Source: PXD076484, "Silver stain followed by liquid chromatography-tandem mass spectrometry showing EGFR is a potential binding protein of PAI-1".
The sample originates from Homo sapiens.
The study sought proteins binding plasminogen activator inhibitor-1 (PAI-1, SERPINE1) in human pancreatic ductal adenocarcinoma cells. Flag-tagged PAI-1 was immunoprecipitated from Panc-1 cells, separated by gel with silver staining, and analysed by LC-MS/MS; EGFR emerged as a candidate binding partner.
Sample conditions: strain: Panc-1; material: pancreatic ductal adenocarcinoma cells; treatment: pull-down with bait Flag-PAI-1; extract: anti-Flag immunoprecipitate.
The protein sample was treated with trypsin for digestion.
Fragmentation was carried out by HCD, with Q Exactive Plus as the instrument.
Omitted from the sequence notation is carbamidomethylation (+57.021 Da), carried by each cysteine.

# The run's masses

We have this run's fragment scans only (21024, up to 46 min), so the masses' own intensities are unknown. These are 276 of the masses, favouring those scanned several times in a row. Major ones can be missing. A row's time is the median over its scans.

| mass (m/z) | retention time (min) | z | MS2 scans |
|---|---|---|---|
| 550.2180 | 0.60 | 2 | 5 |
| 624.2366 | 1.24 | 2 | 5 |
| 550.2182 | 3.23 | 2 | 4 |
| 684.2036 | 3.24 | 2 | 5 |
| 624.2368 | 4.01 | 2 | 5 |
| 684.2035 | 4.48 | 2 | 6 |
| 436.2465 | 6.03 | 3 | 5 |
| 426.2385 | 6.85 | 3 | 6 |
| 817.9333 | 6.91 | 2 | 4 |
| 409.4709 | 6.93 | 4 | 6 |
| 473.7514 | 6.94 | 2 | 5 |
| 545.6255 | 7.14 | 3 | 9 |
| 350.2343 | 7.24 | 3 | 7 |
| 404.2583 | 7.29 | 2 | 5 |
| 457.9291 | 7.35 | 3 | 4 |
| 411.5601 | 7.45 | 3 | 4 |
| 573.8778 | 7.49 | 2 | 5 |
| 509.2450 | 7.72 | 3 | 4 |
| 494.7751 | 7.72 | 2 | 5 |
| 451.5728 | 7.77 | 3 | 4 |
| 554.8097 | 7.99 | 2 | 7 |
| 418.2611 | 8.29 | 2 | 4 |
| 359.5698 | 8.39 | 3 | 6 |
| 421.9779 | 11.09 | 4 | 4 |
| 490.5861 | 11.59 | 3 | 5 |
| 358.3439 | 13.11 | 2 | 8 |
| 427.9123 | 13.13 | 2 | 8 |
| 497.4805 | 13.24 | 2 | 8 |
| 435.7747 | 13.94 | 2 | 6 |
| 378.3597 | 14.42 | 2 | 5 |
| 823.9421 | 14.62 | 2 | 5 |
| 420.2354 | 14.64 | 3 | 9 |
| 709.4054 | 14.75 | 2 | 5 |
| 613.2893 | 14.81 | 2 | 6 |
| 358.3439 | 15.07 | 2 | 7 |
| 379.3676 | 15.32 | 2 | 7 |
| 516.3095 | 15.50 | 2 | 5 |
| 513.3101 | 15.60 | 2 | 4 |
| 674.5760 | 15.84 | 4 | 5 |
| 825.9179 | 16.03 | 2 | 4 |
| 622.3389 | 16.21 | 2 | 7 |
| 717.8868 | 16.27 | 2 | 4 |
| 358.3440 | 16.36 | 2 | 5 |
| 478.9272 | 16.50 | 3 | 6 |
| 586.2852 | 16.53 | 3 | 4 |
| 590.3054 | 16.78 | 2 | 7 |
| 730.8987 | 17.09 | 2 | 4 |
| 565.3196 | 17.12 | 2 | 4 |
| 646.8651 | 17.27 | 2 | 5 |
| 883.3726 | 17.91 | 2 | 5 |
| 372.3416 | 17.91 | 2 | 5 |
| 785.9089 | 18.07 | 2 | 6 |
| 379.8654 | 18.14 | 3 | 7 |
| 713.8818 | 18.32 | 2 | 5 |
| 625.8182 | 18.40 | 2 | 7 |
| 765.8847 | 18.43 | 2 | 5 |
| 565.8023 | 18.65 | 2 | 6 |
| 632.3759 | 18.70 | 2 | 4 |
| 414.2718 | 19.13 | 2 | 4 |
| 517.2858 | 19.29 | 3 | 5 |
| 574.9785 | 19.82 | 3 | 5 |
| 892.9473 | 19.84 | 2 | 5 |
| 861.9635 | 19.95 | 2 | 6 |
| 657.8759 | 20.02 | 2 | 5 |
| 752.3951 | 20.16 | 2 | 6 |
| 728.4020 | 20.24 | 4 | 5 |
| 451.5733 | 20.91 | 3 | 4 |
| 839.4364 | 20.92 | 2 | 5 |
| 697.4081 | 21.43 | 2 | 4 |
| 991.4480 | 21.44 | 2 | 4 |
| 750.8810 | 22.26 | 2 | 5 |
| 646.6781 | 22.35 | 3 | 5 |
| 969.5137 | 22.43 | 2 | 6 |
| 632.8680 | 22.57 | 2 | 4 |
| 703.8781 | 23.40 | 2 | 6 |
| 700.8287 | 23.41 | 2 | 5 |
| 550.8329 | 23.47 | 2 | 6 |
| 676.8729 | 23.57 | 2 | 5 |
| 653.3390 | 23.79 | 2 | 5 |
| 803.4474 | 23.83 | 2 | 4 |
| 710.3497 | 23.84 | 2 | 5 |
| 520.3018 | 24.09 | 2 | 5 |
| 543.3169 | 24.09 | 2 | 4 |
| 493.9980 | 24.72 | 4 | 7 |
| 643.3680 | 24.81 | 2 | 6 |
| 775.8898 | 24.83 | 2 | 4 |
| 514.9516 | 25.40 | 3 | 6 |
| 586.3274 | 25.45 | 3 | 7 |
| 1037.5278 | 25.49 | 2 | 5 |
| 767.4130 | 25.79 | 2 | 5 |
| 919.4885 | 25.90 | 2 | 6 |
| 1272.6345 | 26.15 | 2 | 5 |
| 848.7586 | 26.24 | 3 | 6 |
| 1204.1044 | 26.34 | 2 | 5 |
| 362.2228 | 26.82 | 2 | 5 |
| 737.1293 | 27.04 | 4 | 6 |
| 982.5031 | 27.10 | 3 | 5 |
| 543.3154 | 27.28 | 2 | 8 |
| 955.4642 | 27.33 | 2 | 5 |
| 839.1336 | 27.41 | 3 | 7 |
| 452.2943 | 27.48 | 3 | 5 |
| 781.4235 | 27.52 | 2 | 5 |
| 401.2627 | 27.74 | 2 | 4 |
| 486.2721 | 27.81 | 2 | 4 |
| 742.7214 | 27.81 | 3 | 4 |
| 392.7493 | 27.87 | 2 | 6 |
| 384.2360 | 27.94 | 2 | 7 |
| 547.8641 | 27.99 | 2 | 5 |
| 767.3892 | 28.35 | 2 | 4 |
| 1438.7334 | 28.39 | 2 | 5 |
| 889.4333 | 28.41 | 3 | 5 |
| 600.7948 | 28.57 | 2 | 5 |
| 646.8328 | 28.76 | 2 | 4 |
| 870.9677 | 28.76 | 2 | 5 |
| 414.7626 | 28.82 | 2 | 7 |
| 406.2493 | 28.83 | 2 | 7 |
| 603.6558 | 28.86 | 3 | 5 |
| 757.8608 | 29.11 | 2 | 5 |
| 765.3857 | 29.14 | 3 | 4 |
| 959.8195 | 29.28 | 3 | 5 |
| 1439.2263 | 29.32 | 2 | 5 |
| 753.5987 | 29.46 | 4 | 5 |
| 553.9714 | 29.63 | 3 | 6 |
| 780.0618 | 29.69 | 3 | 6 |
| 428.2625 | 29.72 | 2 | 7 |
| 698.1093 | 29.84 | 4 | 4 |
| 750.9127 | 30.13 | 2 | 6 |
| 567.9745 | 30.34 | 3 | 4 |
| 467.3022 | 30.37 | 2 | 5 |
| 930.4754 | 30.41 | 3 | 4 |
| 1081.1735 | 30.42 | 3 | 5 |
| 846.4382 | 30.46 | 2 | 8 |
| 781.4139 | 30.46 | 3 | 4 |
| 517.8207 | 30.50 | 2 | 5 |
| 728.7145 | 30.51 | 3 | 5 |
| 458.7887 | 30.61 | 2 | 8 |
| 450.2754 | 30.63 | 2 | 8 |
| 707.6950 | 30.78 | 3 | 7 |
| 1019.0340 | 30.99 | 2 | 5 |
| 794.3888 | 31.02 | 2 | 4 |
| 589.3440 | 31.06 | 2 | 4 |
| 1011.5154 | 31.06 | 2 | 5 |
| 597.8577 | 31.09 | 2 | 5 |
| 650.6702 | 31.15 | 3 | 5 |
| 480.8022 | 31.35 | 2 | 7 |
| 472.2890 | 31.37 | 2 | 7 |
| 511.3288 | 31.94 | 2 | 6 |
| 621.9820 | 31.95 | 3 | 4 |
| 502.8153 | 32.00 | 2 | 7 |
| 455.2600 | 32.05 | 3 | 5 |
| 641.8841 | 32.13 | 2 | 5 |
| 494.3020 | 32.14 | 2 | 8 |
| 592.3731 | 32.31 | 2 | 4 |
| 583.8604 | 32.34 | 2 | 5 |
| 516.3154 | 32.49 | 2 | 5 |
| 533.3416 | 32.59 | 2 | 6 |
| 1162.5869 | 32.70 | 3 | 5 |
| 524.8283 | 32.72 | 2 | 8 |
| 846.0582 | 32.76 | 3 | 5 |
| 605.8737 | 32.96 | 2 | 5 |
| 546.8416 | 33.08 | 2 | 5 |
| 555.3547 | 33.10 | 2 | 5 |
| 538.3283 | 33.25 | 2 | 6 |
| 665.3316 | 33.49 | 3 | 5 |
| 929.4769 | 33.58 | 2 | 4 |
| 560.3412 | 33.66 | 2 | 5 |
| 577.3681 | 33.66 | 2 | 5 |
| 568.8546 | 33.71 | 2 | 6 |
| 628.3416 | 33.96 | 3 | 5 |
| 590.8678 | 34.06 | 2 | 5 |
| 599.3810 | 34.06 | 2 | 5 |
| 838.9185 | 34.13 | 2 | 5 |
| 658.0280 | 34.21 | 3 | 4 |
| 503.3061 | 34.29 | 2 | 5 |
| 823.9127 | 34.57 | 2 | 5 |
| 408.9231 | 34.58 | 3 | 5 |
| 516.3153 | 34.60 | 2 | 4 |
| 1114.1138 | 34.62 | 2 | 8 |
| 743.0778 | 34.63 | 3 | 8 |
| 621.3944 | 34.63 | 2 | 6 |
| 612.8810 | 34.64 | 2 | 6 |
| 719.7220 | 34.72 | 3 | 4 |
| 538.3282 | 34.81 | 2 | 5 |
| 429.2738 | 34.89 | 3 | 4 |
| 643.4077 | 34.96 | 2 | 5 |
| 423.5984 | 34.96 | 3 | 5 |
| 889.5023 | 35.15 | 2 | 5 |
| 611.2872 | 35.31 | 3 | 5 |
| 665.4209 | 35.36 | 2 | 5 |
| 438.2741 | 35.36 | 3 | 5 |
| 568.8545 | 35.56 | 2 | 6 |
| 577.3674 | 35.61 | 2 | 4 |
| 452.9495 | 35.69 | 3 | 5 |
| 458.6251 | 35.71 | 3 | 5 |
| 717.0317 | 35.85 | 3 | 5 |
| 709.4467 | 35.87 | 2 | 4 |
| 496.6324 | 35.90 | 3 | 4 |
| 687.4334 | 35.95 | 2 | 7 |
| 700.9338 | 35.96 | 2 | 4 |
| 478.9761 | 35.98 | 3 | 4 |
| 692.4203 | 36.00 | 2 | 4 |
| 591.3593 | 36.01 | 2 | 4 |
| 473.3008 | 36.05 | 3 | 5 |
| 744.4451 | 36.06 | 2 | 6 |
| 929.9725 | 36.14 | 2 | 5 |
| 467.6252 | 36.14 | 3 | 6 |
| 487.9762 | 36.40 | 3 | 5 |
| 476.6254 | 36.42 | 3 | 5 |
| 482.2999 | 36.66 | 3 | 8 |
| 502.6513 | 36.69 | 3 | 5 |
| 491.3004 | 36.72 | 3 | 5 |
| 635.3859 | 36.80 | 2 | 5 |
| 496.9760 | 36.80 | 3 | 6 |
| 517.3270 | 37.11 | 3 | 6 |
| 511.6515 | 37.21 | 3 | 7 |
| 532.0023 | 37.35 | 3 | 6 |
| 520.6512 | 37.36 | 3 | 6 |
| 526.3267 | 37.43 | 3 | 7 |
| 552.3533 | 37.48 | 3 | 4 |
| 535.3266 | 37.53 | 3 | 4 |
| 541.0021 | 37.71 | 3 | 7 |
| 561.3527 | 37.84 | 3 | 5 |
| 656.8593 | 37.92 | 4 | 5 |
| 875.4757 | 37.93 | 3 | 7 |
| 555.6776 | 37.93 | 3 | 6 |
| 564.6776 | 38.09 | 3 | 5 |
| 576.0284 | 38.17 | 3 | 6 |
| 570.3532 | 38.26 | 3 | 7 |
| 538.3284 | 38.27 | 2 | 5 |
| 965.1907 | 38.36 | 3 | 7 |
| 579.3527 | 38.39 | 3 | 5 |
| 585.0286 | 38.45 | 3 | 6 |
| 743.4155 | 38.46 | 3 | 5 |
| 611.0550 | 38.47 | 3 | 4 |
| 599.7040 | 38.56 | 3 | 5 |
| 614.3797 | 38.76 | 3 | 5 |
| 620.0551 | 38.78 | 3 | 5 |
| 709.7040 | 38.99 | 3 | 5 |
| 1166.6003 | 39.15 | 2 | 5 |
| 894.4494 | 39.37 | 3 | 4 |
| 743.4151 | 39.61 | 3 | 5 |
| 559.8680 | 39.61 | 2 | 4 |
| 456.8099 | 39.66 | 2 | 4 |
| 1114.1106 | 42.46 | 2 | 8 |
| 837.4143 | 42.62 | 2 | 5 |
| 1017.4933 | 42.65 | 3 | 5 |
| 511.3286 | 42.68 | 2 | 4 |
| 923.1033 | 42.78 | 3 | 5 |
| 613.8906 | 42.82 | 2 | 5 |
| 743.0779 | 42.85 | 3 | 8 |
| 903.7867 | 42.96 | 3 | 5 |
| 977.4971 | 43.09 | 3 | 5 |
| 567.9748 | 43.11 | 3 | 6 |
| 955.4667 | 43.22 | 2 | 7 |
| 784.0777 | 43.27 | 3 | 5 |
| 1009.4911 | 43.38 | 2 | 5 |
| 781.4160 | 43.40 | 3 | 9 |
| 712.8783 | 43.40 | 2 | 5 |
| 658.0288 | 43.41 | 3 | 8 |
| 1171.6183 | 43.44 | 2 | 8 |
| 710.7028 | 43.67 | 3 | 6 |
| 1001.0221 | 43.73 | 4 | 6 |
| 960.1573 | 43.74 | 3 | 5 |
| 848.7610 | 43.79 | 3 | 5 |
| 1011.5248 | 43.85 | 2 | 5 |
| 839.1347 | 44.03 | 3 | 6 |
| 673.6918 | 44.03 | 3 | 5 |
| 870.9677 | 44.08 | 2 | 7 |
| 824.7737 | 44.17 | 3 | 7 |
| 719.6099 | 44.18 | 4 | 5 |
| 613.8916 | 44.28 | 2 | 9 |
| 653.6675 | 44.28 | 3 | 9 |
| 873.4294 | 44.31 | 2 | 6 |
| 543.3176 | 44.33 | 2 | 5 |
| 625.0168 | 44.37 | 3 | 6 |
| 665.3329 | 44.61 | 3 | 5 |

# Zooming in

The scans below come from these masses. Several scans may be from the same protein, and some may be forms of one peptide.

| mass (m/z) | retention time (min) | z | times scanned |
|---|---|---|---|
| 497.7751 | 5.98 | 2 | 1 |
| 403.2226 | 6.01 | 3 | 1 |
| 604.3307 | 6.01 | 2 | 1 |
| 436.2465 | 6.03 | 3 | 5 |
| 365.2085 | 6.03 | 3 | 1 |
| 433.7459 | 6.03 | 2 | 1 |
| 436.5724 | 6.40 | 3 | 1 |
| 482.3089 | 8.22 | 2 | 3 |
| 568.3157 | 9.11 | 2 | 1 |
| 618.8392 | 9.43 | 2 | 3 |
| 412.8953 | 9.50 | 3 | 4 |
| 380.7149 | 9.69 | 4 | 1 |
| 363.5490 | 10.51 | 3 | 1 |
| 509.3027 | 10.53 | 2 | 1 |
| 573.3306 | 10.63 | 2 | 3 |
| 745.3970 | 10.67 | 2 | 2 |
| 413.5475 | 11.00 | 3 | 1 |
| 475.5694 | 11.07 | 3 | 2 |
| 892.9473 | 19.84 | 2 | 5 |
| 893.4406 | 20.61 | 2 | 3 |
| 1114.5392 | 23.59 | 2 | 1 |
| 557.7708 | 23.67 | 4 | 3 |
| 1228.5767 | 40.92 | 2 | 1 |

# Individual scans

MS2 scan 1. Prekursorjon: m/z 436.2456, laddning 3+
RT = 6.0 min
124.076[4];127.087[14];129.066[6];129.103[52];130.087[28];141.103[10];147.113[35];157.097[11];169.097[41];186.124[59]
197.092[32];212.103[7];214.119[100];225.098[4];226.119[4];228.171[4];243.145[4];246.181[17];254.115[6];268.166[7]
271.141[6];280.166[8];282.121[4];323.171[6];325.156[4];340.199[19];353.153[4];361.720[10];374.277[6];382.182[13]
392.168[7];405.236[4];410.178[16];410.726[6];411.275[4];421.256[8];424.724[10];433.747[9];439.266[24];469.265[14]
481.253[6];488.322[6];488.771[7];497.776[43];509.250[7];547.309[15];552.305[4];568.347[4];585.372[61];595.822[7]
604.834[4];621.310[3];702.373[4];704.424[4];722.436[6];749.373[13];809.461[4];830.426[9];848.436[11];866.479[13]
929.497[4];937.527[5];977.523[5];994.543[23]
Putative IDs:
* VNVGAGSHPNKVK - near certain
Source protein: Filamin-A (FLNA, P21333)
Peaks accounted for: 129.066 (int GA) | 129.103 (y1-H2O) | 130.087 (y1-NH3) | 147.113 (y1) | 157.097 (int VG) | 186.124 (a2) | 197.092 (b2-NH3) | 212.103 (int PN) | 214.119 (b2) | 225.098 (int SH) | 228.171 (y2-H2O) | 243.145 (int NK) | 246.181 (y2) | 271.141 (int NVG) | 282.121 (int GSH) | 340.199 (int PNK) | 361.720 (y6^2+) | 374.277 (y3) | 405.236 (y7^2+) | 433.747 (y8^2+) | 439.266 (int PNKV) | 469.265 (y9^2+) | 488.322 (y4) | 488.771 (y10-H2O^2+) | 497.776 (y10^2+) | 547.309 (y11^2+) | 568.347 (y5-NH3) | 585.372 (y5) | 595.822 (y12-NH3^2+) | 722.436 (y6) | 809.461 (y7) | 866.479 (y8) | 937.527 (y9) | 977.523 (y10-NH3) | 994.543 (y10)

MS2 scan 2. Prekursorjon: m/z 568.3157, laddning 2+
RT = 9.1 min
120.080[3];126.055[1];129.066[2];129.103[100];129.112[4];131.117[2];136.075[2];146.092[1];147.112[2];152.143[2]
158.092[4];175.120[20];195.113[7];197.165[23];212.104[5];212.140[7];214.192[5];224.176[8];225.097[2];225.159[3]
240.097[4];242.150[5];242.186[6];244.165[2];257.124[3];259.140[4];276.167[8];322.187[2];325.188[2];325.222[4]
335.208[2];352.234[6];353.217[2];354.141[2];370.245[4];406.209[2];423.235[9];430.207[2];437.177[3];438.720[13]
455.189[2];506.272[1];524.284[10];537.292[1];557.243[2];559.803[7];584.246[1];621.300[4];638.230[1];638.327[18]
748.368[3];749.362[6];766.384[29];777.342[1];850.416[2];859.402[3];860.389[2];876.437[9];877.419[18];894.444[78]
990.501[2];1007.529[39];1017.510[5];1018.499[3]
Putative IDs:
* KIQQNTFTR - near certain
Source protein: Filamin-A (FLNA, P21333) (or a close relative)
Peaks accounted for: 120.080 (immonium F) | 158.092 (y1-NH3) | 175.120 (y1) | 214.192 (a2) | 224.176 (b2-H2O) | 225.159 (b2-NH3) | 242.150 (int IQ) | 242.186 (b2) | 257.124 (int QQ) | 259.140 (y2-NH3) | 276.167 (y2) | 352.234 (b3-H2O) | 353.217 (b3-NH3) | 370.245 (b3) | 406.209 (y3-NH3) | 423.235 (y3) | 438.720 (y7-H2O^2+) | 506.272 (y4-H2O) | 524.284 (y4) | 559.803 (p-NH3^2+) | 621.300 (y5-NH3) | 638.327 (y5) | 748.368 (y6-H2O) | 749.362 (y6-NH3) | 766.384 (y6) | 876.437 (y7-H2O) | 877.419 (y7-NH3) | 894.444 (y7) | 990.501 (y8-NH3) | 1007.529 (y8)

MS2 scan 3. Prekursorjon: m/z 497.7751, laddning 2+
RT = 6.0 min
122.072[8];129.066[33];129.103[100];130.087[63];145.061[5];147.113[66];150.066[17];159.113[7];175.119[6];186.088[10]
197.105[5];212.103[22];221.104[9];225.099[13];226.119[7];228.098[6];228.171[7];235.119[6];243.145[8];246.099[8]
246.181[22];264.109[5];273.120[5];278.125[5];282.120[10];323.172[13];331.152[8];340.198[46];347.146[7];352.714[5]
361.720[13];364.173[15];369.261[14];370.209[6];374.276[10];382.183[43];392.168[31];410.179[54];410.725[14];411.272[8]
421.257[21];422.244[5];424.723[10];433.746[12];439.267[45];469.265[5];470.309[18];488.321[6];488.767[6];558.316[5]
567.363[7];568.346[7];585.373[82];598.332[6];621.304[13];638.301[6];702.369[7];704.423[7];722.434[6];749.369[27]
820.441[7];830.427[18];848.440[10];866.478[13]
Against scan 1, this peptide measures about 312.18 Da lighter. Shared peaks include scan 1's y3, y4, y5, y6, y6^2+, y8, y8^2+ and y9^2+.
Putative IDs:
* GAGSHPNKVK - near certain
Source protein: Filamin-A (FLNA, P21333)
Peaks accounted for: 129.066 (b2) | 129.103 (y1-H2O) | 130.087 (y1-NH3) | 145.061 (int GS) | 147.113 (y1) | 186.088 (b3) | 197.105 (int SH-CO) | 212.103 (int PN) | 225.099 (int SH) | 228.171 (y2-H2O) | 235.119 (int HP) | 243.145 (int NK) | 246.181 (y2) | 264.109 (int GSH-H2O) | 273.120 (b4) | 282.120 (int GSH) | 340.198 (int PNK) | 361.720 (y6^2+) | 374.276 (y3) | 382.183 (a5) | 392.168 (b5-H2O) | 410.179 (b5) | 424.723 (b9^2+) | 433.746 (y8^2+) | 439.267 (int PNKV) | 469.265 (y9^2+) | 470.309 (y4-H2O) | 488.321 (y4) | 488.767 (p-H2O^2+) | 568.346 (y5-NH3) | 585.373 (y5) | 722.434 (y6) | 749.369 (b8) | 820.441 (a9) | 830.427 (b9-H2O) | 848.440 (b9) | 866.478 (y8)

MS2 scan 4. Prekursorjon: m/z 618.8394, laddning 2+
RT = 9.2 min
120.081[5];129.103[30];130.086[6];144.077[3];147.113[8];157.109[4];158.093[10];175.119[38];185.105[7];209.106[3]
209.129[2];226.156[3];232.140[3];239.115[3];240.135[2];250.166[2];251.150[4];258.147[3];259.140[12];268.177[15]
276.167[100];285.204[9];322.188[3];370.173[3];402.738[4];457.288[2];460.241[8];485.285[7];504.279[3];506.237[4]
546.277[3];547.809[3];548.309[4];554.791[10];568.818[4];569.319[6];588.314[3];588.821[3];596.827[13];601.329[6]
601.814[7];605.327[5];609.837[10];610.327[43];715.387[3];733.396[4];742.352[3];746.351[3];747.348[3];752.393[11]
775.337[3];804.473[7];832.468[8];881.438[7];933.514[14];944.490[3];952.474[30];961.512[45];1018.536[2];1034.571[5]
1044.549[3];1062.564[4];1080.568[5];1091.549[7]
Putative IDs:
* KRAEFTVETR - near certain
Source protein: Filamin-A (FLNA, P21333)
Peaks accounted for: 120.081 (immonium F) | 157.109 (y1-H2O) | 158.093 (y1-NH3) | 175.119 (y1) | 259.140 (y2-NH3) | 268.177 (b2-NH3) | 276.167 (y2) | 285.204 (b2) | 457.288 (a4) | 485.285 (b4) | 504.279 (y4) | 546.277 (y9-NH3^2+) | 554.791 (y9^2+) | 605.327 (y5) | 609.837 (p-H2O^2+) | 610.327 (p-NH3^2+) | 715.387 (b6-H2O) | 733.396 (b6) | 752.393 (y6) | 804.473 (a7) | 832.468 (b7) | 881.438 (y7) | 933.514 (a8) | 944.490 (b8-NH3) | 952.474 (y8) | 961.512 (b8) | 1034.571 (a9) | 1044.549 (b9-H2O) | 1062.564 (b9) | 1091.549 (y9-NH3)

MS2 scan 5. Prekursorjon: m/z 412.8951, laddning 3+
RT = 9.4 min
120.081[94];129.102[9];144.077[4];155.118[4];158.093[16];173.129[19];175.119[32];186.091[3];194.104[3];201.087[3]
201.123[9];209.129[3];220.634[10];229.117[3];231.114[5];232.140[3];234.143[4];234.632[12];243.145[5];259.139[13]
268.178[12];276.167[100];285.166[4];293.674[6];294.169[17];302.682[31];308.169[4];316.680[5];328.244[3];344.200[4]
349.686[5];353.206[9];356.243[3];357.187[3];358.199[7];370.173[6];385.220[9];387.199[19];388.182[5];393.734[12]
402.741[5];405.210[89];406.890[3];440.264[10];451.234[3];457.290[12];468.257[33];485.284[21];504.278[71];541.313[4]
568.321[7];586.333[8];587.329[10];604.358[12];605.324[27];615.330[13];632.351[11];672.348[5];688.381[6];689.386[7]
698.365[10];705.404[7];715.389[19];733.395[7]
Same neutral mass as scan 4, at another charge and at about the same time. Shared peaks include scan 4's b4, b6, y1, y2, y4 and y5.
Putative IDs:
* KRAEFTVETR - near certain
Source protein: Filamin-A (FLNA, P21333)
Peaks accounted for: 120.081 (immonium F) | 158.093 (y1-NH3) | 173.129 (int TV-CO) | 175.119 (y1) | 194.104 (y3-H2O^2+) | 201.087 (int AE) | 201.123 (int TV) | 229.117 (int VE) | 234.143 (b4-H2O^2+) | 234.632 (b4-NH3^2+) | 243.145 (b4^2+) | 259.139 (y2-NH3) | 268.178 (b2-NH3) | 276.167 (y2) | 308.169 (b5-NH3^2+) | 316.680 (b5^2+) | 328.244 (a3) | 356.243 (b3) | 357.187 (int RAE) | 358.199 (b6-H2O^2+) | 387.199 (y3-H2O) | 388.182 (y3-NH3) | 405.210 (y3) | 406.890 (p-H2O^3+) | 457.290 (a4) | 468.257 (b4-NH3) | 485.284 (b4) | 504.278 (y4) | 604.358 (a5) | 605.324 (y5) | 615.330 (b5-NH3) | 632.351 (b5) | 705.404 (a6) | 715.389 (b6-H2O) | 733.395 (b6)

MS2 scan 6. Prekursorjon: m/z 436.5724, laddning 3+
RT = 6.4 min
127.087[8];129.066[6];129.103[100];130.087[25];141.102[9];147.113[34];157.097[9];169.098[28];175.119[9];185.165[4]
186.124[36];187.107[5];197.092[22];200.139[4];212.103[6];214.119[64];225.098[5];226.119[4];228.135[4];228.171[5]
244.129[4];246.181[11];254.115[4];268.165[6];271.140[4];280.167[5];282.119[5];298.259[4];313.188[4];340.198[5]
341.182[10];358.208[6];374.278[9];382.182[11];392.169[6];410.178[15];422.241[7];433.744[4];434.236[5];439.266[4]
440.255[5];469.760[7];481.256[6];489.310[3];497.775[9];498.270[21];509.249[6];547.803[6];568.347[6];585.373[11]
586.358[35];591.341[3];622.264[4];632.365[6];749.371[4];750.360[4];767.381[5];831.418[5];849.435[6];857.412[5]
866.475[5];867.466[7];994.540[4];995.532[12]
Relative to scan 1, the neutral mass is about 0.98 Da heavier. Recurring here: scan 1's b2, y1, y2 and y3. Moved by the same mass, divided by the ion's charge: scan 1's y4 to 489.310, y5 to 586.358, y8 to 867.466, y8^2+ to 434.236, y9^2+ to 469.760.
Putative IDs:
* VNVGAGSHPN[Deamidated]KVK - very likely
Source protein: Filamin-A (FLNA, P21333)
Peaks accounted for: 129.066 (int GA) | 129.103 (y1-H2O) | 130.087 (y1-NH3) | 147.113 (y1) | 157.097 (int VG) | 186.124 (a2) | 197.092 (b2-NH3) | 214.119 (b2) | 225.098 (int SH) | 228.135 (int VGA) | 228.171 (y2-H2O) | 244.129 (int N[Deamidated]K) | 246.181 (y2) | 271.140 (int NVG) | 282.119 (int GSH) | 313.188 (b3) | 341.182 (int PN[Deamidated]K) | 374.278 (y3) | 434.236 (y8^2+) | 440.255 (int PN[Deamidated]KV) | 469.760 (y9^2+) | 489.310 (y4) | 498.270 (b6) | 547.803 (y11^2+) | 586.358 (y5) | 867.466 (y8) | 995.532 (y10)

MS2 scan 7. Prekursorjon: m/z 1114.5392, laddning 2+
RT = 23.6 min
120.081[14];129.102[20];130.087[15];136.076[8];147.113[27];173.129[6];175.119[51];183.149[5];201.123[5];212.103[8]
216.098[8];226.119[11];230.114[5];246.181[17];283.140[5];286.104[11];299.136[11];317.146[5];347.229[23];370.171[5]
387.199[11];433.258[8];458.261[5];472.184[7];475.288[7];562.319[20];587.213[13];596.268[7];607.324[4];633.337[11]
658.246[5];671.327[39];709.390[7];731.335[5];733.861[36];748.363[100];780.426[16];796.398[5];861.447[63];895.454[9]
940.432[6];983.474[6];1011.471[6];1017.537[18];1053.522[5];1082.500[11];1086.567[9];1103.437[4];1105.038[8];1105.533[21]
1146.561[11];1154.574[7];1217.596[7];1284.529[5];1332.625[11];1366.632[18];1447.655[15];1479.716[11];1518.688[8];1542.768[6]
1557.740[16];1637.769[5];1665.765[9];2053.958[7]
Putative IDs:
* LSPFMADIRDAPQDFHPDR - very likely
Source protein: Filamin-A (FLNA, P21333)
Peaks accounted for: 120.081 (immonium F) | 173.129 (a2) | 175.119 (y1) | 201.123 (b2) | 370.171 (y3-NH3) | 387.199 (y3) | 671.327 (y5) | 733.861 (y12^2+) | 1011.471 (y8) | 1082.500 (y9) | 1105.533 (p-H2O^2+) | 1146.561 (b10) | 1217.596 (b11) | 1557.740 (b14) | 2053.958 (b18)
Likely interfering peptide: IYRAEDIPQMDDAFSQTVK (2+), giving 147.113 (y1) | 246.181 (y2) | 347.229 (y3) | 433.258 (b3) | 475.288 (y4) | 562.319 (y5) | 633.337 (b5) | 709.390 (y6) | 748.363 (b6) | 780.426 (y7) | 861.447 (b7) | 895.454 (y8) | 1332.625 (b11) | 1366.632 (y12) | 1447.655 (b12) | 1479.716 (y13) | 1518.688 (b13) | 1665.765 (b14)

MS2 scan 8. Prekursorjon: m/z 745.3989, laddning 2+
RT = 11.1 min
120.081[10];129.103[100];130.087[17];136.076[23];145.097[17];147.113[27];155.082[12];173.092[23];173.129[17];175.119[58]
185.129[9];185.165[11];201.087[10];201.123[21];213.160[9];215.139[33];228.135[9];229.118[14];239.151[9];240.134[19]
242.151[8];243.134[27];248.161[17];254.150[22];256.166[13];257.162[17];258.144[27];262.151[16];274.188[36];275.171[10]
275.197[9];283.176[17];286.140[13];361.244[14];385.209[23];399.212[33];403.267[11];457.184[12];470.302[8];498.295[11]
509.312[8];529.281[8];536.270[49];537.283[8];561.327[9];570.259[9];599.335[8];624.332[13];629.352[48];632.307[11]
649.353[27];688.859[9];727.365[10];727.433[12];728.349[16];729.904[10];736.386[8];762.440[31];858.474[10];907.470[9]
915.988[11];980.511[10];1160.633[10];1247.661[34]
Putative IDs:
* IESGGGNILIHHSR - near certain
Source protein: Protein MON2 homolog (MON2, Q7Z3U7)
Peaks accounted for: 175.119 (y1) | 215.139 (a2) | 243.134 (b2) | 262.151 (y2) | 399.212 (y3) | 536.270 (y4) | 537.283 (b11-H2O^2+) | 624.332 (y12^2+) | 649.353 (y5) | 688.859 (y13^2+) | 728.349 (b8) | 736.386 (p-H2O^2+) | 762.440 (y6) | 1160.633 (y11) | 1247.661 (y12)

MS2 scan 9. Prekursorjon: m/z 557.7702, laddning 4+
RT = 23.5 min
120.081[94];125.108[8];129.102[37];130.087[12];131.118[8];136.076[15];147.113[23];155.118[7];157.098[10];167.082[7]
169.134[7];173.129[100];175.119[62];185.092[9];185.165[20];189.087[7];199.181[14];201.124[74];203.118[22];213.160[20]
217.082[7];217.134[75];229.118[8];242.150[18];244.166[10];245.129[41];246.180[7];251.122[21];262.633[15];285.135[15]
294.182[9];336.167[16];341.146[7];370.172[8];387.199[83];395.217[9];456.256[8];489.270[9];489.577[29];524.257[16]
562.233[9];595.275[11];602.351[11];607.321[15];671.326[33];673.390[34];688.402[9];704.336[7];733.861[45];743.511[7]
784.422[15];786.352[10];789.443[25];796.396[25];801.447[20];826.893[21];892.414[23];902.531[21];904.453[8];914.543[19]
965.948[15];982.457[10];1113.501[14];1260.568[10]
The same neutral mass as scan 7, at another charge and at about the same time. Recurring here: that scan's b2, y1, y3, y5 and y12^2+.
Putative IDs:
* LSPFMADIRDAPQDFHPDR - near certain
Source protein: Filamin-A (FLNA, P21333)
Peaks accounted for: 120.081 (immonium F) | 157.098 (int SP-CO) | 167.082 (int SP-H2O) | 173.129 (a2) | 175.119 (y1) | 185.092 (int SP) | 201.124 (b2) | 217.134 (int PF-CO) | 229.118 (int DI) | 245.129 (int PF) | 262.633 (y4^2+) | 285.135 (int FH) | 336.167 (y5^2+) | 341.146 (int PQD) | 370.172 (y3-NH3) | 387.199 (y3) | 456.256 (int ADIR) | 489.577 (y12^3+) | 524.257 (y4) | 562.233 (int PFMAD) | 595.275 (y15^3+) | 671.326 (y5) | 733.861 (y12^2+) | 786.352 (y6) | 826.893 (y14^2+) | 892.414 (y15^2+) | 965.948 (y16^2+)

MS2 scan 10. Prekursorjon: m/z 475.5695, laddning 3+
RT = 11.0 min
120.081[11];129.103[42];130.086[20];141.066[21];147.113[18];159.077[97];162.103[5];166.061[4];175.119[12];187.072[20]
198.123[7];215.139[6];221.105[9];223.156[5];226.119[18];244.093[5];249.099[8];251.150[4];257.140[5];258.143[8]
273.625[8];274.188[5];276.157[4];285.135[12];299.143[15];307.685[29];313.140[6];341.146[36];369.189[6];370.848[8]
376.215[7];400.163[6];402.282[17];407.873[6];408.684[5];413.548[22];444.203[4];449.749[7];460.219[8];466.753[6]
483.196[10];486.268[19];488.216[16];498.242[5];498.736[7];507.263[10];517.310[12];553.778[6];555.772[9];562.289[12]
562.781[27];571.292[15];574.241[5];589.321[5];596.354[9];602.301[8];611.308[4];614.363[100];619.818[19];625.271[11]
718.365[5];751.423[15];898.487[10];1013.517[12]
Putative IDs:
* DAPQDFHPDRVK - near certain
Source protein: Filamin-A (FLNA, P21333)
Peaks accounted for: 120.081 (immonium F) | 129.103 (y1-H2O) | 130.086 (y1-NH3) | 147.113 (y1) | 159.077 (a2) | 187.072 (b2) | 198.123 (int PQ-CO) | 226.119 (int PQ) | 244.093 (int QD) | 257.140 (int FH-CO) | 285.135 (int FH) | 307.685 (y5^2+) | 341.146 (int PQD) | 369.189 (int PDR) | 376.215 (y6^2+) | 400.163 (int DFH) | 402.282 (y3) | 413.548 (y10^3+) | 449.749 (y7^2+) | 488.216 (int PQDF) | 507.263 (y8^2+) | 517.310 (y4) | 562.289 (y9-H2O^2+) | 562.781 (y9-NH3^2+) | 571.292 (y9^2+) | 596.354 (y5-H2O) | 611.308 (y10-NH3^2+) | 614.363 (y5) | 619.818 (y10^2+) | 625.271 (int PQDFH) | 751.423 (y6) | 898.487 (y7) | 1013.517 (y8)

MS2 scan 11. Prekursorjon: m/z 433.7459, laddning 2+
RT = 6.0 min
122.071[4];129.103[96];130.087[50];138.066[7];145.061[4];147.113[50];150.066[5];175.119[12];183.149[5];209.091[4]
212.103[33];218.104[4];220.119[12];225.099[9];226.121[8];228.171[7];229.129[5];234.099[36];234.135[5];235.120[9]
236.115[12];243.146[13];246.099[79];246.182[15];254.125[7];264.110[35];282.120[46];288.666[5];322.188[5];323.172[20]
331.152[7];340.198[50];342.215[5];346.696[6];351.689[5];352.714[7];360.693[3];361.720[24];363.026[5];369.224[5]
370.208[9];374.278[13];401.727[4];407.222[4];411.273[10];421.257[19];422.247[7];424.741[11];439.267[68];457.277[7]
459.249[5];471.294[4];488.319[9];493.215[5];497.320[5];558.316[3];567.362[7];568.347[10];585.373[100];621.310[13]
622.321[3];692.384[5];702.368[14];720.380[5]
Relative to scan 3, this peptide measures about 128.06 Da lighter. Shared peaks include that scan's y1, y2, y3, y4, y5 and y6^2+. Shifted by that mass, divided by the ion's charge: that scan's b4 to 145.061 (b2 here), b5 to 282.120 (b3 here), b8 to 621.310 (b6 here), b9 to 720.380 (b7 here), b9^2+ to 360.693 (b7^2+ here).
Putative IDs:
* GSHPNKVK - near certain
Source protein: Filamin-A (FLNA, P21333)
Peaks accounted for: 129.103 (y1-H2O) | 130.087 (y1-NH3) | 145.061 (b2) | 147.113 (y1) | 228.171 (y2-H2O) | 246.182 (y2) | 254.125 (a3) | 264.110 (b3-H2O) | 282.120 (b3) | 340.198 (int PNK) | 342.215 (int NKV) | 351.689 (b7-H2O^2+) | 360.693 (b7^2+) | 361.720 (y6^2+) | 374.278 (y3) | 424.741 (p-H2O^2+) | 439.267 (int PNKV) | 471.294 (y4-NH3) | 488.319 (y4) | 493.215 (b5) | 568.347 (y5-NH3) | 585.373 (y5) | 621.310 (b6) | 692.384 (a7) | 702.368 (b7-H2O) | 720.380 (b7)

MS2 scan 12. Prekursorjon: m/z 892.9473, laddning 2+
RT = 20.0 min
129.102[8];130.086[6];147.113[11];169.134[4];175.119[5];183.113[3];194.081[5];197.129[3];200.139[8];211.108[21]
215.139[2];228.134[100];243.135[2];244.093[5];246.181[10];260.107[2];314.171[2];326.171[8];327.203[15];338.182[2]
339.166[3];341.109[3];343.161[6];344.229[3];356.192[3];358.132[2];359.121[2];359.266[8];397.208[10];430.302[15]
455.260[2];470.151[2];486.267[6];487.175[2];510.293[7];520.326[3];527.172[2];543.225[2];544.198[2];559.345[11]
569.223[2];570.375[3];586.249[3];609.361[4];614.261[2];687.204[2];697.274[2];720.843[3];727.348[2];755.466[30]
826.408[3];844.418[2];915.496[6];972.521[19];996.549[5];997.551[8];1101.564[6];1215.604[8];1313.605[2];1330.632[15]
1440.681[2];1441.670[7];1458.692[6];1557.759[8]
Putative IDs:
* VQVQDNEGCPVEALVK - near certain
Source protein: Filamin-A (FLNA, P21333)
Peaks accounted for: 129.102 (y1-H2O) | 130.086 (y1-NH3) | 147.113 (y1) | 169.134 (int PV-CO) | 197.129 (int PV) | 200.139 (a2) | 211.108 (b2-NH3) | 228.134 (b2) | 244.093 (int QD) | 246.181 (y2) | 314.171 (int EAL) | 326.171 (int PVE) | 327.203 (b3) | 341.109 (int DNE-H2O) | 343.161 (int VQD) | 356.192 (int QVQ) | 359.121 (int DNE) | 359.266 (y3) | 397.208 (int PVEA) | 430.302 (y4) | 455.260 (b4) | 487.175 (int QDNE) | 510.293 (int PVEAL) | 559.345 (y5) | 609.361 (int PVEALV) | 720.843 (y13-H2O^2+) | 755.466 (y7) | 915.496 (y8) | 972.521 (y9) | 1101.564 (y10) | 1215.604 (y11) | 1313.605 (y12-NH3) | 1330.632 (y12) | 1440.681 (y13-H2O) | 1441.670 (y13-NH3) | 1458.692 (y13) | 1557.759 (y14)

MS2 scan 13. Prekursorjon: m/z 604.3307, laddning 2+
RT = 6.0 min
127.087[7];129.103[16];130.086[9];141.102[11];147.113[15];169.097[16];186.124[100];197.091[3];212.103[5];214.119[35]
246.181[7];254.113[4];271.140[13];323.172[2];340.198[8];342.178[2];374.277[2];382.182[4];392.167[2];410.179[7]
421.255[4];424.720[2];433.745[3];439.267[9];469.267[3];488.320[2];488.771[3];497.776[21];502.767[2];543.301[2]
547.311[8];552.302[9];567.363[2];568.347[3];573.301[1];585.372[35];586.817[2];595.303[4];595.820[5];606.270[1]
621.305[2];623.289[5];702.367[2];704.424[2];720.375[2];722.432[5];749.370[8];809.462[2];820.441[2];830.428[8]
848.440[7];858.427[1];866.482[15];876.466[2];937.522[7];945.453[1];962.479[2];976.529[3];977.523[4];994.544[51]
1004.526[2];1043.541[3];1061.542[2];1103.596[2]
Compared with scan 1, this peptide measures about 99.07 Da lighter. Shared peaks include scan 1's y7, y8, y8^2+, y9, y9^2+, y10, y10^2+ and y11^2+.
Putative IDs:
* NVGAGSHPNKVK - near certain
Source protein: Filamin-A (FLNA, P21333)
Peaks accounted for: 129.103 (y1-H2O) | 130.086 (y1-NH3) | 147.113 (y1) | 186.124 (a2) | 197.091 (b2-NH3) | 212.103 (int PN) | 214.119 (b2) | 246.181 (y2) | 254.113 (b3-NH3) | 271.140 (b3) | 340.198 (int PNK) | 342.178 (b4) | 374.277 (y3) | 433.745 (y8^2+) | 439.267 (int PNKV) | 469.267 (y9^2+) | 488.320 (y4) | 488.771 (y10-H2O^2+) | 497.776 (y10^2+) | 547.311 (y11^2+) | 568.347 (y5-NH3) | 585.372 (y5) | 595.820 (p-NH3^2+) | 606.270 (b7-NH3) | 623.289 (b7) | 722.432 (y6) | 809.462 (y7) | 866.482 (y8) | 937.522 (y9) | 945.453 (b10-NH3) | 962.479 (b10) | 976.529 (y10-H2O) | 977.523 (y10-NH3) | 994.544 (y10) | 1043.541 (b11-H2O) | 1061.542 (b11)

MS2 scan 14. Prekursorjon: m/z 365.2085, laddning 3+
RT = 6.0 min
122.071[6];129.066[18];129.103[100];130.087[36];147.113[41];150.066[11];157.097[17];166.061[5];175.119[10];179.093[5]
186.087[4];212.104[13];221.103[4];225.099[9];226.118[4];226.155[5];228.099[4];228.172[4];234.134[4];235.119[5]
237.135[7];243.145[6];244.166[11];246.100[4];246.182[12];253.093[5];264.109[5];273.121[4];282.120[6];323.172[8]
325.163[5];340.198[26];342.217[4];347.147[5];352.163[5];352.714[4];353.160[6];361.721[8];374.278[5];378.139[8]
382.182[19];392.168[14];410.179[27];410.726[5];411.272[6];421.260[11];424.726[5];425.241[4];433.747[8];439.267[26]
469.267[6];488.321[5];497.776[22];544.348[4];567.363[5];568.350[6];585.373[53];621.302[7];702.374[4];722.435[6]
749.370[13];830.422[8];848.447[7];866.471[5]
Compared with scan 3, this peptide measures about 99.07 Da heavier. The peaks in common include scan 3's y2, y3, y4, y5, y6, y6^2+, y8^2+ and y9^2+. Shifted by that mass: that scan's b8 to 848.447 (b9 here).
Putative IDs:
* VGAGSHPNKVK - near certain
Source protein: Filamin-A (FLNA, P21333)
Peaks accounted for: 129.066 (int GA) | 129.103 (a2) | 130.087 (y1-NH3) | 147.113 (y1) | 157.097 (b2) | 186.087 (int GAG) | 212.104 (int PN) | 225.099 (int SH) | 228.172 (y2-H2O) | 235.119 (int HP) | 243.145 (int NK) | 246.182 (y2) | 264.109 (int GSH-H2O) | 273.121 (int GAGS) | 282.120 (int GSH) | 340.198 (int PNK) | 342.217 (int NKV) | 352.163 (b8-NH3^2+) | 353.160 (int AGSH) | 361.721 (y6^2+) | 374.278 (y3) | 424.726 (b9^2+) | 433.747 (y8^2+) | 439.267 (int PNKV) | 469.267 (y9^2+) | 488.321 (y4) | 497.776 (y10^2+) | 568.350 (y5-NH3) | 585.373 (y5) | 722.435 (y6) | 830.422 (b9-H2O) | 848.447 (b9)

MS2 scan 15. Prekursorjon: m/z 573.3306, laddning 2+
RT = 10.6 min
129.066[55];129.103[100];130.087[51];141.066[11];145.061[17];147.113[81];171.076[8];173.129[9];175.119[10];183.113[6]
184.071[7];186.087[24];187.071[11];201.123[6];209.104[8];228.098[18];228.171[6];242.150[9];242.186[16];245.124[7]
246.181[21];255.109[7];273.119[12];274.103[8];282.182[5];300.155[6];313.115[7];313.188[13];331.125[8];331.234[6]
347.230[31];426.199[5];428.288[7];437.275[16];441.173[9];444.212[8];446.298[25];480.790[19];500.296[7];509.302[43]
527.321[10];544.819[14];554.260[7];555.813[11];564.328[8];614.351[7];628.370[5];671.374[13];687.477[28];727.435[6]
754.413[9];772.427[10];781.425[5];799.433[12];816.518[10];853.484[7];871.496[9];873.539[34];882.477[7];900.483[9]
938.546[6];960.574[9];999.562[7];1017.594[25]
Putative IDs:
* GAGSGELKVTVK - near certain
Source protein: Filamin-A (FLNA, P21333) (or a close relative)
Peaks accounted for: 129.066 (b2) | 129.103 (y1-H2O) | 130.087 (y1-NH3) | 145.061 (int GS) | 147.113 (y1) | 173.129 (int VT-CO) | 183.113 (int VT-H2O) | 186.087 (b3) | 187.071 (int GE) | 201.123 (int VT) | 228.171 (y2-H2O) | 242.186 (int LK) | 245.124 (a4) | 246.181 (y2) | 255.109 (b4-H2O) | 273.119 (b4) | 274.103 (int SGE) | 300.155 (int GEL) | 331.125 (int GSGE) | 347.230 (y3) | 428.288 (y4-H2O) | 437.275 (y8^2+) | 441.173 (b6-H2O) | 446.298 (y4) | 480.790 (y9^2+) | 500.296 (y10-H2O^2+) | 509.302 (y10^2+) | 544.819 (y11^2+) | 554.260 (b7-H2O) | 564.328 (p-H2O^2+) | 687.477 (y6) | 781.425 (b9-H2O) | 799.433 (b9) | 816.518 (y7) | 873.539 (y8) | 882.477 (b10-H2O) | 900.483 (b10) | 960.574 (y9) | 1017.594 (y10)

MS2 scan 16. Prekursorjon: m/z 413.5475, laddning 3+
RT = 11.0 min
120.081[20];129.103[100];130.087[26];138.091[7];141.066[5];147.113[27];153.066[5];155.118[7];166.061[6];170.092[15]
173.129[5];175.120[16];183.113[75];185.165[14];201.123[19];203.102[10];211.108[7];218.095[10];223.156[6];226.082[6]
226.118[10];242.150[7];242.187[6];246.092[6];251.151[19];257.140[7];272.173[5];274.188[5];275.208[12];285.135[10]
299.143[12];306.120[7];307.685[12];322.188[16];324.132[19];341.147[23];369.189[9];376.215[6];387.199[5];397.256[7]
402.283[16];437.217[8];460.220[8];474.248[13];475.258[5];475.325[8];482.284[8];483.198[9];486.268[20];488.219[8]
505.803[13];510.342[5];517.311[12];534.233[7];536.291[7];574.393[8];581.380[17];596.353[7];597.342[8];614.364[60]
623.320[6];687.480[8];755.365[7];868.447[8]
Against scan 10, this peptide measures about 186.07 Da lighter. The peaks in common include scan 10's y1, y3, y4, y5, y5^2+ and y6^2+.
Putative IDs:
* PQDFHPDRVK - near certain
Source protein: Filamin-A (FLNA, P21333)
Peaks accounted for: 120.081 (immonium F) | 129.103 (y1-H2O) | 130.087 (y1-NH3) | 147.113 (y1) | 226.118 (b2) | 307.685 (y5^2+) | 341.147 (b3) | 369.189 (int PDR) | 376.215 (y6^2+) | 402.283 (y3) | 460.220 (a4) | 488.219 (b4) | 517.311 (y4) | 596.353 (y5-H2O) | 597.342 (y5-NH3) | 614.364 (y5)

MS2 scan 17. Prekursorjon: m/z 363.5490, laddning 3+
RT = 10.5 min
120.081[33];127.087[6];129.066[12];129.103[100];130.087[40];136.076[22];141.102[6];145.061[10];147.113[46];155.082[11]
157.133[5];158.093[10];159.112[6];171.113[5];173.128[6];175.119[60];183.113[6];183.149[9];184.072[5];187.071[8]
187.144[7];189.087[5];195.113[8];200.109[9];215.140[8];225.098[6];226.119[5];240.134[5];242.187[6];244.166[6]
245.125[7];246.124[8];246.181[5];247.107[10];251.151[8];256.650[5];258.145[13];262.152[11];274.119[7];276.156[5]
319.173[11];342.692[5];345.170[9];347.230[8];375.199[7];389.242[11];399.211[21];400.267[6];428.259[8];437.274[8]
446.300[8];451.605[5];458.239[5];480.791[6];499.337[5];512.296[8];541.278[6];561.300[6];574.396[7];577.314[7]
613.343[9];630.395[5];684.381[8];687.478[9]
Against scan 15, the neutral mass is about 57.02 Da lighter. Shared peaks include that scan's y1, y2, y3, y4, y6, y8^2+ and y9^2+. Shifted by that mass: scan 15's b3 to 129.066 (b2 here).
Putative IDs:
* AGSGELKVTVK - near certain
Source protein: Filamin-A (FLNA, P21333) (or a close relative)
Peaks accounted for: 129.066 (b2) | 129.103 (y1-H2O) | 130.087 (y1-NH3) | 147.113 (y1) | 215.140 (y4-NH3^2+) | 246.181 (y2) | 347.230 (y3) | 437.274 (y8^2+) | 446.300 (y4) | 480.791 (y9^2+) | 574.396 (y5) | 687.478 (y6)

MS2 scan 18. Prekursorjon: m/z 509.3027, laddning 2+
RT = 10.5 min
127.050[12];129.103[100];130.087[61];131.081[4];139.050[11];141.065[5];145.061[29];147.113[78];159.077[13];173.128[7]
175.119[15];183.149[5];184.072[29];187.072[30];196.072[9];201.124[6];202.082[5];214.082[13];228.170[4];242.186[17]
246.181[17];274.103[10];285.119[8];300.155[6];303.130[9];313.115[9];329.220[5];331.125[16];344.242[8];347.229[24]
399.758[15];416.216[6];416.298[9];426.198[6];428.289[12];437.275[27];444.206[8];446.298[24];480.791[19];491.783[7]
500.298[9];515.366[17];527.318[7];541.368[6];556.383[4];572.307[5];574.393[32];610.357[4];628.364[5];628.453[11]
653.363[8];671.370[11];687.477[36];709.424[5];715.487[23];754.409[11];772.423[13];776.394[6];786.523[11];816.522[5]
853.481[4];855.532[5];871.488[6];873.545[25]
Against scan 17, the neutral mass is about 71.03 Da lighter. Recurring here: scan 17's y1, y2, y3, y4, y5, y6, y8^2+ and y9^2+.
Putative IDs:
* GSGELKVTVK - near certain
Source protein: Filamin-A (FLNA, P21333) (or a close relative)
Peaks accounted for: 127.050 (b2-H2O) | 129.103 (y1-H2O) | 130.087 (y1-NH3) | 145.061 (b2) | 147.113 (y1) | 159.077 (int GE-CO) | 173.128 (int VT-CO) | 184.072 (b3-H2O) | 187.072 (int GE) | 201.124 (int VT) | 202.082 (b3) | 228.170 (y2-H2O) | 242.186 (int LK) | 246.181 (y2) | 274.103 (int SGE) | 300.155 (int GEL) | 303.130 (a4) | 313.115 (b4-H2O) | 329.220 (y3-H2O) | 331.125 (b4) | 344.242 (y6^2+) | 347.229 (y3) | 399.758 (y7-H2O^2+) | 416.216 (a5) | 426.198 (b5-H2O) | 428.289 (y4-H2O) | 437.275 (y8^2+) | 444.206 (b5) | 446.298 (y4) | 480.791 (y9^2+) | 500.298 (p-H2O^2+) | 556.383 (y5-H2O) | 572.307 (b6) | 574.393 (y5) | 653.363 (b7-H2O) | 671.370 (b7) | 687.477 (y6) | 754.409 (b8-H2O) | 772.423 (b8) | 816.522 (y7) | 853.481 (b9-H2O) | 855.532 (y8-H2O) | 871.488 (b9) | 873.545 (y8)

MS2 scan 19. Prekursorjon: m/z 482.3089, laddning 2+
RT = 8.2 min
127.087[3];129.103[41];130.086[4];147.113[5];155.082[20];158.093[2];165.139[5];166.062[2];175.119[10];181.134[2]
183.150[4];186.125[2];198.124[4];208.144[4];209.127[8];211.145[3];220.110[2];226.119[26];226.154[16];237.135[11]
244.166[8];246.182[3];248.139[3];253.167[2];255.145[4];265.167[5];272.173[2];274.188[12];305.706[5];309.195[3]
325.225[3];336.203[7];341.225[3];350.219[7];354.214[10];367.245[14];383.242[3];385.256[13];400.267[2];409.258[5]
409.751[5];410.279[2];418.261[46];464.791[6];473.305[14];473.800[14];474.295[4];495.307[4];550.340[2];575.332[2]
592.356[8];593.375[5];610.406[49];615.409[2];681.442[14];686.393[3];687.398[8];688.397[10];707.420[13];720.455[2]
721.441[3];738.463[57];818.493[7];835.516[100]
Putative IDs:
* KPGAPLRPK - near certain
Source protein: Filamin-A (FLNA, P21333)
Peaks accounted for: 127.087 (int PG-CO) | 129.103 (y1-H2O) | 130.086 (y1-NH3) | 147.113 (y1) | 155.082 (int PG) | 183.150 (int PL-CO) | 208.144 (b2-H2O) | 209.127 (b2-NH3) | 211.145 (int PL) | 226.119 (int PGA) | 226.154 (b2) | 244.166 (y2) | 265.167 (b3-H2O) | 305.706 (y5^2+) | 336.203 (b4-H2O) | 341.225 (y6^2+) | 354.214 (b4) | 367.245 (int PLR) | 383.242 (y3-NH3) | 400.267 (y3) | 409.258 (b8^2+) | 409.751 (y8-NH3^2+) | 418.261 (y8^2+) | 473.305 (p-H2O^2+) | 473.800 (p-NH3^2+) | 592.356 (int PGAPLR) | 593.375 (y5-NH3) | 610.406 (y5) | 681.442 (y6) | 720.455 (b7) | 721.441 (y7-NH3) | 738.463 (y7) | 818.493 (y8-NH3) | 835.516 (y8)

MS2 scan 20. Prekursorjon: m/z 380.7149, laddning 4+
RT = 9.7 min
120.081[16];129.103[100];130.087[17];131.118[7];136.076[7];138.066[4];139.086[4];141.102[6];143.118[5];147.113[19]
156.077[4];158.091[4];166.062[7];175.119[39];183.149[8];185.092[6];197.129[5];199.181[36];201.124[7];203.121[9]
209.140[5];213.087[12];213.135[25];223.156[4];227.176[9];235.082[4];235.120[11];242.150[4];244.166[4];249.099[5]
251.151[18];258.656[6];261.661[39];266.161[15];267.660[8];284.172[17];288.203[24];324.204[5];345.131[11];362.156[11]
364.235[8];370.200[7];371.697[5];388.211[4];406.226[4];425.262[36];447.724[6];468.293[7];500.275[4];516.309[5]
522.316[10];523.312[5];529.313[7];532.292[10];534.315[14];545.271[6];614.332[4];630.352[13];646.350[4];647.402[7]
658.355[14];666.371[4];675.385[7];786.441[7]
Putative IDs:
* GRTETLKPDPHLR - near certain
Source protein: Cytospin-B (SPECC1, Q5M775)
Peaks accounted for: 158.091 (b3^2+) | 175.119 (y1) | 213.135 (y3^2+) | 261.661 (y4^2+) | 288.203 (y2) | 425.262 (y3) | 522.316 (y4) | 545.271 (b5) | 658.355 (b6) | 786.441 (b7)

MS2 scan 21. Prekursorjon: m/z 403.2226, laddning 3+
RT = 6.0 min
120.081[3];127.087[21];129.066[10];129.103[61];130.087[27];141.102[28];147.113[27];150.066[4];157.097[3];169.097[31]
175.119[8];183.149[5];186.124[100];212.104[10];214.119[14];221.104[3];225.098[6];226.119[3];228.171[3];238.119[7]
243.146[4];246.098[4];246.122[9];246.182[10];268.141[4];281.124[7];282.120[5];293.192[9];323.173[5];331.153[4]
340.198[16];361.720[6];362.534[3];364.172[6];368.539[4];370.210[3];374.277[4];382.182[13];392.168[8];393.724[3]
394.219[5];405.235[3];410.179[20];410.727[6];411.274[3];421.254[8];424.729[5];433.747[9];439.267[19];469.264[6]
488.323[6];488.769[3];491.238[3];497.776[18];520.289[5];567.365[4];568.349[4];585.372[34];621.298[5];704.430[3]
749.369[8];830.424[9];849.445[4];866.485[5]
Same neutral mass as scan 13, at another charge and at about the same time. The peaks in common include scan 13's y2, y3, y4, y5, y8, y8^2+, y9^2+ and y10^2+.
Putative IDs:
* NVGAGSHPNKVK - near certain
Source protein: Filamin-A (FLNA, P21333)
Peaks accounted for: 129.066 (int GA) | 129.103 (y1-H2O) | 130.087 (y1-NH3) | 147.113 (y1) | 157.097 (int VG) | 186.124 (a2) | 212.104 (int PN) | 214.119 (b2) | 225.098 (int SH) | 228.171 (y2-H2O) | 243.146 (a3) | 246.182 (y2) | 282.120 (int GSH) | 293.192 (y5^2+) | 340.198 (int PNK) | 361.720 (y6^2+) | 374.277 (y3) | 405.235 (y7^2+) | 433.747 (y8^2+) | 439.267 (int PNKV) | 469.264 (y9^2+) | 488.323 (y4) | 488.769 (y10-H2O^2+) | 497.776 (y10^2+) | 568.349 (y5-NH3) | 585.372 (y5) | 866.485 (y8)

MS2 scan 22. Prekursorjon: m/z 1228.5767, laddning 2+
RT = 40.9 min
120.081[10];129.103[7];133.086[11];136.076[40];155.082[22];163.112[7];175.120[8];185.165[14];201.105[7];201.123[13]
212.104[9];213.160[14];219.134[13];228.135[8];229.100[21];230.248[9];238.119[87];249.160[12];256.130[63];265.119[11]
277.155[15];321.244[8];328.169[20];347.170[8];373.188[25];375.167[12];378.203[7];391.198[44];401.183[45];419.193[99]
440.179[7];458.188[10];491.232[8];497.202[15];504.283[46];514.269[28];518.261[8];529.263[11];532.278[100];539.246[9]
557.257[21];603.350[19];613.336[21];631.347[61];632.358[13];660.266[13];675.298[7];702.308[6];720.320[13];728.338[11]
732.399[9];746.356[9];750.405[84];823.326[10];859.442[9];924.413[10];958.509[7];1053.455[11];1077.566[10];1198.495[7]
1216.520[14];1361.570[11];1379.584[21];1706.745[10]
Putative IDs:
* DLGDGVYGFEYYPMVPGTYIVT - very likely
Source protein: Filamin-A (FLNA, P21333)
Peaks accounted for: 120.081 (immonium F) | 136.076 (immonium Y) | 201.123 (a2) | 219.134 (y2) | 238.119 (int PGT-H2O) | 256.130 (int PGT) | 328.169 (int PMV) | 378.203 (int TYI) | 419.193 (int PGTY) | 440.179 (b5-H2O) | 458.188 (b5) | 491.232 (int YPMV) | 497.202 (int YGFE) | 529.263 (a6) | 532.278 (int PGTYI) | 539.246 (b6-H2O) | 557.257 (b6) | 631.347 (int PGTYIV) | 702.308 (b7-H2O) | 720.320 (b7) | 732.399 (y7-H2O) | 750.405 (y7) | 924.413 (b9) | 1053.455 (b10) | 1077.566 (y10) | 1216.520 (b11) | 1361.570 (b12-H2O) | 1379.584 (b12) | 1706.745 (b15)

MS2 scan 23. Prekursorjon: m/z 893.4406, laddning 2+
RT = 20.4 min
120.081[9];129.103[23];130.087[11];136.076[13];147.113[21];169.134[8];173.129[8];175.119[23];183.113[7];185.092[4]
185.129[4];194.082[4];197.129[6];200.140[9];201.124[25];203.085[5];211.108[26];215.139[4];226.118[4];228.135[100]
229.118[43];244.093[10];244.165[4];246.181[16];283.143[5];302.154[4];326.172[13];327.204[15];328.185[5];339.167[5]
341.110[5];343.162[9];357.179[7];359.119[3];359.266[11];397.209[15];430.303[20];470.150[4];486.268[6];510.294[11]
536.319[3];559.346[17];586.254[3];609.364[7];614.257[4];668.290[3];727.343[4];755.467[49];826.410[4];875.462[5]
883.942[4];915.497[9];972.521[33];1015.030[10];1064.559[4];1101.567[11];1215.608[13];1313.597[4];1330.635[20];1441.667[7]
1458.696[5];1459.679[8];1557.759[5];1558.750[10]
Relative to scan 12, this peptide measures about 0.99 Da heavier. Shared peaks include that scan's y4, y5, y7, y8, y9, y10, y11 and y12. Shifted by that mass: that scan's y13 to 1459.679, y14 to 1558.750.
Putative IDs:
* VQVQ[Deamidated]DNEGCPVEALVK - very likely
Source protein: Filamin-A (FLNA, P21333)
Peaks accounted for: 129.103 (y1-H2O) | 130.087 (y1-NH3) | 147.113 (y1) | 169.134 (int PV-CO) | 185.129 (int AL) | 197.129 (int PV) | 200.140 (a2) | 201.124 (int VQ[Deamidated]-CO) | 211.108 (b2-NH3) | 228.135 (b2) | 229.118 (int VQ[Deamidated]) | 244.093 (int NE) | 246.181 (y2) | 326.172 (int PVE) | 327.204 (b3) | 357.179 (int QVQ[Deamidated]) | 359.119 (int Q[Deamidated]DN) | 359.266 (y3) | 397.209 (int PVEA) | 430.303 (y4) | 510.294 (int PVEAL) | 559.346 (y5) | 609.364 (int PVEALV) | 668.290 (b6-NH3) | 755.467 (y7) | 915.497 (y8) | 972.521 (y9) | 1101.567 (y10) | 1215.608 (y11) | 1313.597 (y12-NH3) | 1330.635 (y12) | 1441.667 (y13-H2O) | 1459.679 (y13) | 1558.750 (y14)

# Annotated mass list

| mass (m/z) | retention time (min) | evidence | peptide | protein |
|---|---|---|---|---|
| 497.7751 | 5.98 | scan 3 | GAGSHPNKVK | FLNA |
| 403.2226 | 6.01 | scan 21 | NVGAGSHPNKVK | FLNA |
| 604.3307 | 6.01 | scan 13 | NVGAGSHPNKVK | FLNA |
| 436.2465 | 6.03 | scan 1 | VNVGAGSHPNKVK | FLNA |
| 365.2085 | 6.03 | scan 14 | VGAGSHPNKVK | FLNA |
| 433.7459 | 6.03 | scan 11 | GSHPNKVK | FLNA |
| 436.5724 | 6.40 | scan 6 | VNVGAGSHPN[Deamidated]KVK | FLNA |
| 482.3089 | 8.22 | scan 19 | KPGAPLRPK | FLNA |
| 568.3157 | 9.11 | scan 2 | KIQQNTFTR | FLNA (or a close relative) |
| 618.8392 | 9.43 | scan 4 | KRAEFTVETR | FLNA |
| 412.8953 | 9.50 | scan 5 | KRAEFTVETR | FLNA |
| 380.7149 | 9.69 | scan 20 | GRTETLKPDPHLR | SPECC1 |
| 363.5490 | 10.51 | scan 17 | AGSGELKVTVK | FLNA (or a close relative) |
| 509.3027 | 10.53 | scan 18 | GSGELKVTVK | FLNA (or a close relative) |
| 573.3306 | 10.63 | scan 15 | GAGSGELKVTVK | FLNA (or a close relative) |
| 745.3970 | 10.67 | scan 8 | IESGGGNILIHHSR | MON2 |
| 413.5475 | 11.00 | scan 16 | PQDFHPDRVK | FLNA |
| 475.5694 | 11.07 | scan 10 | DAPQDFHPDRVK | FLNA |
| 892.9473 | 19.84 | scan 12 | VQVQDNEGCPVEALVK | FLNA |
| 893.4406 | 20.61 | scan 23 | VQVQ[Deamidated]DNEGCPVEALVK | FLNA |
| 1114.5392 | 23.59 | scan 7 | LSPFMADIRDAPQDFHPDR | FLNA |
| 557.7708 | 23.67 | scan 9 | LSPFMADIRDAPQDFHPDR | FLNA |
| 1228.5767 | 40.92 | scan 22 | DLGDGVYGFEYYPMVPGTYIVT | FLNA |

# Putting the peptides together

- Scans 1, 2, 3, 4, 5, 6, 7, 9, 10, 11, 12, 13, 14, 15, 16, 17, 18, 19, 21, 22 and 23: 16 peptides of Filamin-A (FLNA, P21333). These scans cover residues 43-51, 270-278, 300-309, 509-520, 532-553, 656-676, 709-724 and 761-773 of its 2647 residues. 4 of the peptides could also come from a close relative.